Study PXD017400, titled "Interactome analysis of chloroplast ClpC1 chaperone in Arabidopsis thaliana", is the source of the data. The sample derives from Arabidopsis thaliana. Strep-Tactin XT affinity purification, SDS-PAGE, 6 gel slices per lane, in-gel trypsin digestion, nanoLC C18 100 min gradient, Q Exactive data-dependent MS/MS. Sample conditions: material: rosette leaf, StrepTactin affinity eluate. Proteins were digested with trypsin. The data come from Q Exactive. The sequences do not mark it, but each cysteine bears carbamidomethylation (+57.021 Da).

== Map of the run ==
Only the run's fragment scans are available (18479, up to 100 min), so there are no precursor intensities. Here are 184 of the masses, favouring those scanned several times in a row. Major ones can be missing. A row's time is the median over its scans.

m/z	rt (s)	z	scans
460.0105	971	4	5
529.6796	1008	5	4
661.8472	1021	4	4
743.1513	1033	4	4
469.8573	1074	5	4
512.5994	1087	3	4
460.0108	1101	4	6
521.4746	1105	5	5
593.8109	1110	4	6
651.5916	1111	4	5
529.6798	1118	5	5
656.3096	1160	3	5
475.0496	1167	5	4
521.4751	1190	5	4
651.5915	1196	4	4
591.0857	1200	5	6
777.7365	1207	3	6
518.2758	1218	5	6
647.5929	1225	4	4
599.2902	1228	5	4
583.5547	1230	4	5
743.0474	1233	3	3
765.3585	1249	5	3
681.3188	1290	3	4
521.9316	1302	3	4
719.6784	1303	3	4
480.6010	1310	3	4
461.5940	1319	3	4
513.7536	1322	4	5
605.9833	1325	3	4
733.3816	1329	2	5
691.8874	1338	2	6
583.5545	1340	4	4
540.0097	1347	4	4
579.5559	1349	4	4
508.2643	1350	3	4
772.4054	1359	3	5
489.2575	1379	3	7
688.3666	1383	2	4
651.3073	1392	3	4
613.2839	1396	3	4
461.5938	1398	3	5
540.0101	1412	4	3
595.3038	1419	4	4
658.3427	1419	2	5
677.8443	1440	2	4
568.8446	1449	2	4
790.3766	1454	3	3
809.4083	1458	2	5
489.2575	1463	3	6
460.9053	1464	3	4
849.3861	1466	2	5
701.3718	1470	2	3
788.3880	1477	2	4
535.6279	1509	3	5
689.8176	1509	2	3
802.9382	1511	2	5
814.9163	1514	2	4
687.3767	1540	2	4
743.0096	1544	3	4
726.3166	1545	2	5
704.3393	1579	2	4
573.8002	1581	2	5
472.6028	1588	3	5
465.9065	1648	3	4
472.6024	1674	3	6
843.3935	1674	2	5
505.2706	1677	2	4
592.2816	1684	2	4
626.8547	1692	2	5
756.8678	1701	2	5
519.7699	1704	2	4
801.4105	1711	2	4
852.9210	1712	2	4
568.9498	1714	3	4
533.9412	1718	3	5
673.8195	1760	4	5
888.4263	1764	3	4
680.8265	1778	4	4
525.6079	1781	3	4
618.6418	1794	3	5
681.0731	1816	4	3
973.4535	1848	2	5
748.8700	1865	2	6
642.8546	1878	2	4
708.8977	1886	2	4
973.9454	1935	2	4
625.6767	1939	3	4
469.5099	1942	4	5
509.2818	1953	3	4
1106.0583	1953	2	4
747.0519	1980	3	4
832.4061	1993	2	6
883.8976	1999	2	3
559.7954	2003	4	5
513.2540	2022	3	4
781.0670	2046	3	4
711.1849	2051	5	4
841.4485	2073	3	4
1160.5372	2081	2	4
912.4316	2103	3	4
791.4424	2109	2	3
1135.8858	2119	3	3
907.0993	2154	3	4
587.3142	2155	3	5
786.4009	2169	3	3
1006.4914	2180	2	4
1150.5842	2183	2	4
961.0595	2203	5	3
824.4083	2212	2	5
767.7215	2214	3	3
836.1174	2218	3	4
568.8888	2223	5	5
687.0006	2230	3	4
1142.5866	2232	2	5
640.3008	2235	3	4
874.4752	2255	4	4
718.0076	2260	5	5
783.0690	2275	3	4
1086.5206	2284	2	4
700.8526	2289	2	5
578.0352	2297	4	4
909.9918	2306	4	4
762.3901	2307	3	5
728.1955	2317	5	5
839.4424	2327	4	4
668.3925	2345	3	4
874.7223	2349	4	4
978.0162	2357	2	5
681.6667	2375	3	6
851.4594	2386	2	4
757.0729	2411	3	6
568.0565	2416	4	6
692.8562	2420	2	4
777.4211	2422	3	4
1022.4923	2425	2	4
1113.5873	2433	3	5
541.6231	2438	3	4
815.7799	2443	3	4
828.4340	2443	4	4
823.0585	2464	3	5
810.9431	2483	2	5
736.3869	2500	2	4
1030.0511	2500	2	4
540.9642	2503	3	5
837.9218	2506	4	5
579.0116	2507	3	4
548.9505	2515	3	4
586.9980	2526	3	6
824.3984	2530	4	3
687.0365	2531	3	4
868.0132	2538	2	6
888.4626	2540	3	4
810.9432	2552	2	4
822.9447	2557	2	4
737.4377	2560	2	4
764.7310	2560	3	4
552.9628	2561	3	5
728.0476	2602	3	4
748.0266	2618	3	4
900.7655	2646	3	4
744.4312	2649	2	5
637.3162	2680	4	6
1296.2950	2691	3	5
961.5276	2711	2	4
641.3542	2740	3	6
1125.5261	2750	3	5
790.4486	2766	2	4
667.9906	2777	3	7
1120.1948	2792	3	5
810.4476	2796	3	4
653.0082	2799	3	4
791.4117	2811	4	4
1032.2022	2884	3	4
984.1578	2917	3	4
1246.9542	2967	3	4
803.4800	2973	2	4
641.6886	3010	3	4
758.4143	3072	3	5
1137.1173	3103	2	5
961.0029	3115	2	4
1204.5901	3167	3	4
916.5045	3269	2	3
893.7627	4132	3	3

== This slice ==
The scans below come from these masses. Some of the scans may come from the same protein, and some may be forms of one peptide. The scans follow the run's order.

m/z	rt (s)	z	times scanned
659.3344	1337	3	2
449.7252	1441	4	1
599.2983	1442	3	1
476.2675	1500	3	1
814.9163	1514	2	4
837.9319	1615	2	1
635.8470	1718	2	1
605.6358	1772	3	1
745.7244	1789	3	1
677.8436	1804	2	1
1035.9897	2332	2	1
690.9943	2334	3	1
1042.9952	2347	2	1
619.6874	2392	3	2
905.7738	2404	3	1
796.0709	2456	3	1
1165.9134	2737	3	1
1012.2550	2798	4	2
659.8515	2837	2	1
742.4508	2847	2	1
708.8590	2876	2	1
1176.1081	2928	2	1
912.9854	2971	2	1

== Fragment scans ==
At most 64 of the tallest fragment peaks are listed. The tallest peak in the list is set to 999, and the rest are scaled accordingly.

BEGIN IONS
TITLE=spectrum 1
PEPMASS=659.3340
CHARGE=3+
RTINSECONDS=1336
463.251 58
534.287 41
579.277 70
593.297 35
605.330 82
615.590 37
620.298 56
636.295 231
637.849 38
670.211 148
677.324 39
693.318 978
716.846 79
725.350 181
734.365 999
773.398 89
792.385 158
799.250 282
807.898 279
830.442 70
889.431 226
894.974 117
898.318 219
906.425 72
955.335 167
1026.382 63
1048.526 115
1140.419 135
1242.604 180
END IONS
Identified fragments:
ion	m/z
y4	463.251
y5	534.287
y6	605.330
y10	1048.526
y11^2	593.297
y12	1242.604
y14^2	734.365
y16^2	889.431
b15^2	807.898
y14-18^2	725.350
b7-18	773.398
Likeliest peptide: VVYFPQGHSEQVAATTNK
Match confidence: 0.99

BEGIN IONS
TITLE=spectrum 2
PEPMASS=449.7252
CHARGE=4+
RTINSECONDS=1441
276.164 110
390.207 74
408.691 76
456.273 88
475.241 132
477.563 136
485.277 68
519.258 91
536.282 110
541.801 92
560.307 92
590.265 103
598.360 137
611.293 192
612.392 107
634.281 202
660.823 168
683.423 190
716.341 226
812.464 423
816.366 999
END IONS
Identified fragments:
ion	m/z
y3	475.241
y4	590.265
y6	816.366
y6^2	408.691
y9^2	611.293
y10^2	660.823
y11-17^2	716.341
Likeliest peptide: ISFQVYNKPEDYHR
Match confidence: 0.90

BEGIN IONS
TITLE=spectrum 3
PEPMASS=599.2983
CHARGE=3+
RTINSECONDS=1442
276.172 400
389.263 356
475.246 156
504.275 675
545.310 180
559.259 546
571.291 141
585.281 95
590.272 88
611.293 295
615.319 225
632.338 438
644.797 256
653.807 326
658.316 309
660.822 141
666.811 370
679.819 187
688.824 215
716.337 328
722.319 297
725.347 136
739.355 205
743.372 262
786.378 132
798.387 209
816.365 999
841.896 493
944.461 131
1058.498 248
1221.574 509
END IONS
Same neutral mass as scan 2, at another charge and at about the same time. Shared peaks include that scan's y3, y4, y6, y9^2 and y10^2.
Identified fragments:
ion	m/z
y3	475.246
y4	590.272
y6	816.365
y7	944.461
y8	1058.498
y9	1221.574
y9^2	611.293
y10^2	660.822
y12^2	798.387
y13^2	841.896
y11-17^2	716.337
Likeliest peptide: ISFQVYNKPEDYHR
Match confidence: 0.99

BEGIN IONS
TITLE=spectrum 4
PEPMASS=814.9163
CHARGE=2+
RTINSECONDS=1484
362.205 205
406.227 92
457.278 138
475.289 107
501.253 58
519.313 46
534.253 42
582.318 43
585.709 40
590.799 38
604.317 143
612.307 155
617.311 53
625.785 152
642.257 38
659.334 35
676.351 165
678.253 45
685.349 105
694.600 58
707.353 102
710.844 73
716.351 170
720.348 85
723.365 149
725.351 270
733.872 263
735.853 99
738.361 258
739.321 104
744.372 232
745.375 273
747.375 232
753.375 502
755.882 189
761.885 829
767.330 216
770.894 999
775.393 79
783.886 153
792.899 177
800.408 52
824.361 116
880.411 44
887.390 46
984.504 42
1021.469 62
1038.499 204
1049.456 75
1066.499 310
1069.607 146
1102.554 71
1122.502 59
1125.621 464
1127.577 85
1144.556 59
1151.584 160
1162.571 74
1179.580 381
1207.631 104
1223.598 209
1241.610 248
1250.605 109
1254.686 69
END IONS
Identified fragments: no ion series assigned
Likeliest peptide: unknown

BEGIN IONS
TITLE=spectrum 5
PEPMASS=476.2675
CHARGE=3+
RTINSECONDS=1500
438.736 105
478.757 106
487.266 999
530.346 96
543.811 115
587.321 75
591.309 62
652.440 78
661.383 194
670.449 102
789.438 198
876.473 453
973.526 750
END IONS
Identified fragments:
ion	m/z
y4	530.346
y5	661.383
y6	789.438
y7	876.473
y7^2	438.736
y8	973.526
y8^2	487.266
y9^2	543.811
y10^2	587.321
y8-17^2	478.757
Likeliest peptide: GPVSLPSQMNLKR
Match confidence: 0.99

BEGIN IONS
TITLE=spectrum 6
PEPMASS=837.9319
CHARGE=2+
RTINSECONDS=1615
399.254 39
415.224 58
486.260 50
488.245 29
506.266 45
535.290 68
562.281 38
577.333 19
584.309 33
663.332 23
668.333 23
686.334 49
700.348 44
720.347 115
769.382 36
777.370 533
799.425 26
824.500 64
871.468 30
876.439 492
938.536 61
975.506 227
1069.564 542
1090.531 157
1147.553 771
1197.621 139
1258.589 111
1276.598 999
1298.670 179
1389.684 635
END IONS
Identified fragments:
ion	m/z
y4	562.281
y5	663.332
y6	720.347
y7	777.370
y8	876.439
y9	975.506
y10	1090.531
y11	1147.553
y12	1276.598
y13	1389.684
b7	700.348
b8	799.425
y12-18	1258.589
y13-18^2	686.334
Likeliest peptide: TAIIEGDVVGGTCVNR(me)
Match confidence: 0.85

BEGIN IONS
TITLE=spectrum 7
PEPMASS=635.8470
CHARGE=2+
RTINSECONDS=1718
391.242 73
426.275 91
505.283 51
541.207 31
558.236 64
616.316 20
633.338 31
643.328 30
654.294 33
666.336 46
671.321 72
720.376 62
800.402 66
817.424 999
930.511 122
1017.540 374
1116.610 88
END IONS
Relative to scan 5, this peptide measures about 156.10 Da lighter. Shifted by that mass: scan 5's y5 to 505.283 (y4 here), y6 to 633.338 (y5 here), y7 to 720.376 (y6 here), y8 to 817.424 (y7 here).
Identified fragments:
ion	m/z
y4	505.283
y5	633.338
y6	720.376
y7	817.424
y8	930.511
y9	1017.540
y10	1116.610
y5-17	616.316
y7-17	800.402
internal PSQMN	558.236
internal PSQMNL	671.321
Likeliest peptide: GPVSLPSQMNLK
Match confidence: 0.99

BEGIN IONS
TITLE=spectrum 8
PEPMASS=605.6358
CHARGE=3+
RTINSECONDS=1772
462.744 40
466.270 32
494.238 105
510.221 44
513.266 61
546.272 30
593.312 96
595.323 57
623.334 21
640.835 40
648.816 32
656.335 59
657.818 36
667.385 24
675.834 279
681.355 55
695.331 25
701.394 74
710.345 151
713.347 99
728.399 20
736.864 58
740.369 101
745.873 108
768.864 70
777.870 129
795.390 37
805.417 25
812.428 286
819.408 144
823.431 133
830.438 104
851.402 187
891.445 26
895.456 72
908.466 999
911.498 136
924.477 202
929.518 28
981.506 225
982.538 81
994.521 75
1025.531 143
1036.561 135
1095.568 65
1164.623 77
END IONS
Identified fragments:
ion	m/z
y4	494.238
y5	593.312
y6	740.369
y8	908.466
y9	1036.561
y10	1164.623
y11^2	656.335
y12^2	713.347
y13^2	777.870
y14^2	851.402
y8-17	891.445
y12-64^2	681.355
y13-64^2	745.873
y13-18^2	768.864
y14-64^2	819.408
Likeliest peptide: IFENM(ox)QKPAFVFDGR
Match confidence: 0.99

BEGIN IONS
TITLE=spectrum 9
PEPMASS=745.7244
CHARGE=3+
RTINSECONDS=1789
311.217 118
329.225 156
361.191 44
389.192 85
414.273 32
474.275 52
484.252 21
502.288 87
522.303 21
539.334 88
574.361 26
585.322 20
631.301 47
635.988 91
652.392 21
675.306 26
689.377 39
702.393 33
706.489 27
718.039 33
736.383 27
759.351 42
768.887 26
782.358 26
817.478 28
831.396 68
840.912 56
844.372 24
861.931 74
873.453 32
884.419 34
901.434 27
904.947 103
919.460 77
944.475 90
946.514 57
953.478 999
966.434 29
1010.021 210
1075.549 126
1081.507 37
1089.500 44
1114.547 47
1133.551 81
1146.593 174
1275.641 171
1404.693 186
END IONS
Identified fragments:
ion	m/z
y6	574.361
y7	689.377
y8	817.478
y9	946.514
y10	1075.549
y11	1146.593
y12	1275.641
y13	1404.693
y17^2	904.947
y18^2	953.478
y18^3	635.988
y19^2	1010.021
y18-18^2	944.475
Likeliest peptide: SKLPSGFIEEAEEKDSGLVAK isolated at M+1
Match confidence: 0.99

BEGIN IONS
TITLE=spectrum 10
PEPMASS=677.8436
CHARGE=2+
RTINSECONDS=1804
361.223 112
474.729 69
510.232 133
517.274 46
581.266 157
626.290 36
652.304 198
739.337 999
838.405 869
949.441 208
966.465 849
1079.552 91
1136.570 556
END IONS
Identified fragments:
ion	m/z
y4	510.232
y5	581.266
y6	652.304
y7	739.337
y8	838.405
y9	966.465
y10	1079.552
y11	1136.570
b5	517.274
y9-17	949.441
y9-18^2	474.729
Likeliest peptide: AFGLQVSAAGYDR
Match confidence: 0.99

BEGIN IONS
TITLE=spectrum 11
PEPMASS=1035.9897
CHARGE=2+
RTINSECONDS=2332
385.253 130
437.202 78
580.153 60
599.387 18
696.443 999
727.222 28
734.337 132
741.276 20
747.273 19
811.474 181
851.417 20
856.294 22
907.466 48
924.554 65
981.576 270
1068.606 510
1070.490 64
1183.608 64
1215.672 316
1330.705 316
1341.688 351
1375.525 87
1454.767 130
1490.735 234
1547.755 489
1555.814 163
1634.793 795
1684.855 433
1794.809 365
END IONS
Identified fragments:
ion	m/z
y3	385.253
y5	599.387
y6	696.443
y7	811.474
y8	924.554
y9	981.576
y10	1068.606
y11	1215.672
y12	1330.705
y13	1490.735
y14	1547.755
y15	1634.793
y16	1794.809
b6	741.276
b7	856.294
b12	1375.525
Likeliest peptide: YLCSGCDFSGLDPTLIPR
Match confidence: 0.99
Likely interfering peptide: TQGVETLGTIYSSSLFPNR (2+, m/z 1035.53): y8 907.466, y10 1183.608, y12 1341.688, y13 1454.767, y14 1555.814, b16 1684.855

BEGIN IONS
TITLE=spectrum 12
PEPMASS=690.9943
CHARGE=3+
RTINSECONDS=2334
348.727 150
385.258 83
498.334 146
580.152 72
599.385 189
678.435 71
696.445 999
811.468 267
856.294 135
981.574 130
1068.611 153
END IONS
Same neutral mass as scan 11, at another charge and at about the same time. Shared peaks include that scan's b7, y3, y5, y6, y7, y9 and y10.
Identified fragments:
ion	m/z
y3	385.258
y4	498.334
y5	599.385
y6	696.445
y6^2	348.727
y7	811.468
y9	981.574
y10	1068.611
b7	856.294
y6-18	678.435
Likeliest peptide: YLCSGCDFSGLDPTLIPR
Match confidence: 0.90

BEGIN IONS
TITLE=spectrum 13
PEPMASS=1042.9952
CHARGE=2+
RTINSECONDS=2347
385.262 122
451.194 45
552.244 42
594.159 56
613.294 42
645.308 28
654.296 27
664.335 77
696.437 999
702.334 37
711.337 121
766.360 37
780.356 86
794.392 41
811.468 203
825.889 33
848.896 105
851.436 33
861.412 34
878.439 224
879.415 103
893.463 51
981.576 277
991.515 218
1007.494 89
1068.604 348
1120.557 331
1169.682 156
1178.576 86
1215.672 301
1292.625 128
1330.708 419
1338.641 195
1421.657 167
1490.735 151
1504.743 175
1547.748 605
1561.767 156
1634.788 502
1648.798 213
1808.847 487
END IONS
Identified fragments: no ion series assigned
Likeliest peptide: none found

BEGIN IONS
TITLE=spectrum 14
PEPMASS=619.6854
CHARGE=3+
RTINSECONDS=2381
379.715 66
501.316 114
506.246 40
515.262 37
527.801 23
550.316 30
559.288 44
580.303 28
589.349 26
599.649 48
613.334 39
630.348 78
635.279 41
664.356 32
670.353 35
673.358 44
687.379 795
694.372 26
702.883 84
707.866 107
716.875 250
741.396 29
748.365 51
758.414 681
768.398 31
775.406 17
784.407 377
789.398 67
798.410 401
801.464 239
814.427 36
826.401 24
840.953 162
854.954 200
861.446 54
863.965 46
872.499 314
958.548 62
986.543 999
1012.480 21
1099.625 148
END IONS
Identified fragments:
ion	m/z
y4	501.316
y6	687.379
y7	758.414
y7^2	379.715
b8	801.464
b9	872.499
b10	986.543
b11	1099.625
b11^2	550.316
y5-17	613.334
y6-17	670.353
y7-17	741.396
a10	958.548
Likeliest peptide: (pyro)-QLAALHALANIAGETRPK
Match confidence: 0.90

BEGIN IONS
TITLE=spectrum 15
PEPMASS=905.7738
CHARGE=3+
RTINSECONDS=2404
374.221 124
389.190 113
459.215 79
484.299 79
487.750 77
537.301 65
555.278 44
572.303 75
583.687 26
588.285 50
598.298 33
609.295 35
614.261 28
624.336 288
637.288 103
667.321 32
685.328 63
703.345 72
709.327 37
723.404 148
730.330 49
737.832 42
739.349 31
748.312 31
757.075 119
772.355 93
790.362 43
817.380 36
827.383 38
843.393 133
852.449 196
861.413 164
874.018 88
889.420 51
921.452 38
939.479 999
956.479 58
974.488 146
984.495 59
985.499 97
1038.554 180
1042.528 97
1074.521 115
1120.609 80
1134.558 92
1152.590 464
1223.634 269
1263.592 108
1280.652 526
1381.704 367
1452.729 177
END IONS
Identified fragments:
ion	m/z
y5	537.301
y6	624.336
y7	723.404
y8	852.449
y9	939.479
y10	1038.554
y11	1152.590
y12	1223.634
y13	1280.652
y14	1381.704
y15	1452.729
b6	572.303
b7	703.345
b9	861.413
b10	974.488
b12	1263.592
y9-18	921.452
b6-17	555.278
b7-18	685.328
b8-18	772.355
b9-18	843.393
b10-18	956.479
Likeliest peptide: ISSVNAMSALCEATGANVSEVSYAVGK
Match confidence: 0.99

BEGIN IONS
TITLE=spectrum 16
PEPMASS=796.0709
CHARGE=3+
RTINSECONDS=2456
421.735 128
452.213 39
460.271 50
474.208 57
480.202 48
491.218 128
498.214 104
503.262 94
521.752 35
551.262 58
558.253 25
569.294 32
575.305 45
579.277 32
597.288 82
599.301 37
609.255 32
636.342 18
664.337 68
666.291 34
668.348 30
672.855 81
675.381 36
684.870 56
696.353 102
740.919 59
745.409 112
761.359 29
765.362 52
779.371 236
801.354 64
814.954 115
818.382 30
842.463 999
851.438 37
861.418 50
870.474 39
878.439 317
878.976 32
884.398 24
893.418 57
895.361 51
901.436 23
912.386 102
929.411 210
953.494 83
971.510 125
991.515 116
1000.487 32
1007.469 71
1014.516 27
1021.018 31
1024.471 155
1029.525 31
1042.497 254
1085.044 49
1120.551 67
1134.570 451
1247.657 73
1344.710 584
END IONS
Identified fragments:
ion	m/z
y5	575.305
y7	745.409
y8	842.463
y8^2	421.735
y9	971.510
y10	1134.570
y11	1247.657
y12	1344.710
y12^2	672.855
b5	599.301
b7	801.354
b8	929.411
b9	1042.497
y9-18	953.494
y12-17^2	664.337
b8-17	912.386
internal PGLDDV	597.288
Likeliest peptide: INAWNSDQLPIYEPGLDDVVK
Match confidence: 0.99

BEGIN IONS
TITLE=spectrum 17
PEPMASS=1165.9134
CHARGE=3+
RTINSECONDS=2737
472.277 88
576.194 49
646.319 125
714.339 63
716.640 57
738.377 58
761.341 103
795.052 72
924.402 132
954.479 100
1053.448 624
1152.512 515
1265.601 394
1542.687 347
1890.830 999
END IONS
Identified fragments:
ion	m/z
y5	646.319
y6	761.341
y7	924.402
y8	1053.448
y9	1152.512
y10	1265.601
y12	1542.687
b8	714.339
Likeliest peptide: TVNPSGGTGPAIILGSFQQQNYLVEYDLENDR
Match confidence: 0.90

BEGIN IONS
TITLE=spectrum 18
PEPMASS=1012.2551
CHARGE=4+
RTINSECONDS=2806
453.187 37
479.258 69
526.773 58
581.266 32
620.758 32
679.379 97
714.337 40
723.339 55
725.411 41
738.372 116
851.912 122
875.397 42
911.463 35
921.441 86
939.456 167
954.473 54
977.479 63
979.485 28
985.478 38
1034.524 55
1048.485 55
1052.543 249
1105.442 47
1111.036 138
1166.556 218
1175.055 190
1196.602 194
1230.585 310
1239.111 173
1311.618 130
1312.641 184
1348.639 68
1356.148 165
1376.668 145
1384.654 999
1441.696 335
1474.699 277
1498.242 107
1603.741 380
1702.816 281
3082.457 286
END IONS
Compared with scan 17, the neutral mass is about 550.27 Da heavier. Recurring here: scan 17's b8. Shifted by that mass: scan 17's y5 to 1196.602 (y10 here), y6 to 1311.618 (y11 here), y7 to 1474.699 (y12 here), y8 to 1603.741 (y13 here), y9 to 1702.816 (y14 here).
Identified fragments:
ion	m/z
y6	725.411
y8	954.473
y10	1196.602
y11	1311.618
y12	1474.699
y13	1603.741
y14	1702.816
y14^2	851.912
y18^2	1111.036
y19^2	1175.055
y20^2	1239.111
y21^2	1312.641
y22^2	1356.148
y23^2	1384.654
b8	714.337
b11	939.456
b12	1052.543
y19-17^2	1166.556
y20-17^2	1230.585
b11-18	921.441
b12-18	1034.524
a11	911.463
Likeliest peptide: TVNPSGGTGPAIILGSFQQQNYLVEYDLENDRFGFAK
Match confidence: 0.90

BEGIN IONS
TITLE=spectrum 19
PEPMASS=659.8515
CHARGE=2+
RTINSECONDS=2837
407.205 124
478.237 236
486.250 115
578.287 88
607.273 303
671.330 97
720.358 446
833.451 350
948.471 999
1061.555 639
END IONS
Identified fragments:
ion	m/z
y4	478.237
y5	607.273
y6	720.358
y7	833.451
y8	948.471
y9	1061.555
b5	486.250
Likeliest peptide: SGLLDLLEAEMK
Match confidence: 0.80
Other contenders: SGILDLLEAEMK (0.15)
I/L variants: identical fragment masses.

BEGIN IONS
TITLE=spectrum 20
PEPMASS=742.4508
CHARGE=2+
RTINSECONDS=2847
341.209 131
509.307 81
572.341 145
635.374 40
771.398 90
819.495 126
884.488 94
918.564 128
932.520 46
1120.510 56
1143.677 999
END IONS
Identified fragments:
ion	m/z
y5	635.374
y7	819.495
y8	918.564
y10	1143.677
y10^2	572.341
internal PQVAL	509.307
Likeliest peptide: NIIPQVALFDLLK
Match confidence: 0.90

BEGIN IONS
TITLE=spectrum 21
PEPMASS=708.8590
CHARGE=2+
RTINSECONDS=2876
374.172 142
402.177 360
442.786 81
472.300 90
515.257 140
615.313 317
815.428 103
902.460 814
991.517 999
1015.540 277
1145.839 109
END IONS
Identified fragments:
ion	m/z
y5	615.313
y7	815.428
y8	902.460
y9	1015.540
b3	402.177
b4	515.257
a3	374.172
Likeliest peptide: (ac)-MDLLSSLPDEVR
Match confidence: 0.90

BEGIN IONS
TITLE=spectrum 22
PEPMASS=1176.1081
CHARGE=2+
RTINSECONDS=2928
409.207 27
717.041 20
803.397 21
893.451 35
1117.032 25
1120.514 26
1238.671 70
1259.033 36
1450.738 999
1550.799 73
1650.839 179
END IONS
Identified fragments:
ion	m/z
y8	893.451
y11	1238.671
y13	1450.738
y15	1650.839
Likeliest peptide: LDFPDLTVPDFVVGCSIISTR
Match confidence: 0.60

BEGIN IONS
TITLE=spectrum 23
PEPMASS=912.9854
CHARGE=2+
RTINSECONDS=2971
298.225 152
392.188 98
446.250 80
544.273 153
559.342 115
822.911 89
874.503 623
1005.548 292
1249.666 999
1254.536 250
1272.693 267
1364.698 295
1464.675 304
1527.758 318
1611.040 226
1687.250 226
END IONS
Identified fragments:
ion	m/z
y5	559.342
y8	874.503
y9	1005.548
y11	1249.666
y12	1364.698
y13	1527.758
internal PFALD	544.273
Likeliest peptide: ALIYDPFMPFALDIAK
Match confidence: 0.90

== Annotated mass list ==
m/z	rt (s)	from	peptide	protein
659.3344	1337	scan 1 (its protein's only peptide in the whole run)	VVYFPQGHSEQVAATTNK	ARF8 (rests on one peptide)
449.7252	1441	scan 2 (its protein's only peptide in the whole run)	ISFQVYNKPEDYHR	CpNIFS3 (rests on one peptide)
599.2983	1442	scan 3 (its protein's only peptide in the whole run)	ISFQVYNKPEDYHR	CpNIFS3 (rests on one peptide)
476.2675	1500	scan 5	GPVSLPSQMNLKR	Peptidase A1 domain-containing protein (A0A178VK55)
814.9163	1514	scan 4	not assigned	-
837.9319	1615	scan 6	TAIIEGDVVGGTCVNR(me)	LPD2 (or a close relative)
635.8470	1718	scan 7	GPVSLPSQMNLK	Peptidase A1 domain-containing protein (A0A178VK55)
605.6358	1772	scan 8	IFENM(ox)QKPAFVFDGR	UGD3
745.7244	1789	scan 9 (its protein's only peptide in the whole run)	SKLPSGFIEEAEEKDSGLVAK isolated at M+1	UGT74C1 (rests on one peptide)
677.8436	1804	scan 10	AFGLQVSAAGYDR	LPD2
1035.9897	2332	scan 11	YLCSGCDFSGLDPTLIPR	Peptidase A1 domain-containing protein (A0A178VK55)
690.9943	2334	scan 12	YLCSGCDFSGLDPTLIPR	Peptidase A1 domain-containing protein (A0A178VK55)
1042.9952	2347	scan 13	not assigned	-
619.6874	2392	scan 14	(pyro)-QLAALHALANIAGETRPK	Small ribosomal subunit protein bS20c (A0A7G2ELT2)
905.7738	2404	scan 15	ISSVNAMSALCEATGANVSEVSYAVGK	UGD3
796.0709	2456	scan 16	INAWNSDQLPIYEPGLDDVVK	UGD3
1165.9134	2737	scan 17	TVNPSGGTGPAIILGSFQQQNYLVEYDLENDR	Peptidase A1 domain-containing protein (A0A178VK55)
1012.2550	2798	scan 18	TVNPSGGTGPAIILGSFQQQNYLVEYDLENDRFGFAK	Peptidase A1 domain-containing protein (A0A178VK55)
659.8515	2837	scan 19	SGLLDLLEAEMK (I or L uncertain)	Small ribosomal subunit protein bS20c (A0A7G2ELT2)
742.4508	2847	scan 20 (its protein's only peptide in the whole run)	NIIPQVALFDLLK	Uncharacterized protein AT4g22290 (O49634) (rests on one peptide)
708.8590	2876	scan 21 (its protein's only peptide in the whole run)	(ac)-MDLLSSLPDEVR	At3g03040 (rests on one peptide)
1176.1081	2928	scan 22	LDFPDLTVPDFVVGCSIISTR (uncertain)	Peptidase A1 domain-containing protein (A0A178VK55), if the peptide is right
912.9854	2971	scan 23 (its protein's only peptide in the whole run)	ALIYDPFMPFALDIAK	UGT74C1 (rests on one peptide)

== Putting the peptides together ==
- Scans 5, 7, 11, 12, 17 and 18: 5 peptides of Peptidase A1 domain-containing protein (AXX17_At3g46910, A0A178VK55). These scans cover residues 123-140, 235-247 and 429-465 of its 470 residues. Scan 22 may belong here too.
- Scans 6 and 10: 2 peptides of Dihydrolipoyl dehydrogenase 2, chloroplastic (LPD2, F4JLP5). These scans cover residues 110-125 and 151-163 of its 567 residues. 1 of the peptides could also come from a close relative.
- Scans 8, 15 and 16: 3 peptides of UDP-glucose 6-dehydrogenase 3 (UGD3, Q9LF33). These scans cover residues 39-59, 227-253 and 433-447 of its 480 residues.
- Scans 9 and 23: 2 peptides of UDP-glycosyltransferase 74C1 (UGT74C1, Q9SKC1). These scans cover residues 106-121 and 314-334 of its 457 residues.
- Scans 14 and 19: 2 peptides of Small ribosomal subunit protein bS20c (AT9943_LOCUS11094, A0A7G2ELT2). These scans cover residues 525-536 and 678-695 of its 1037 residues.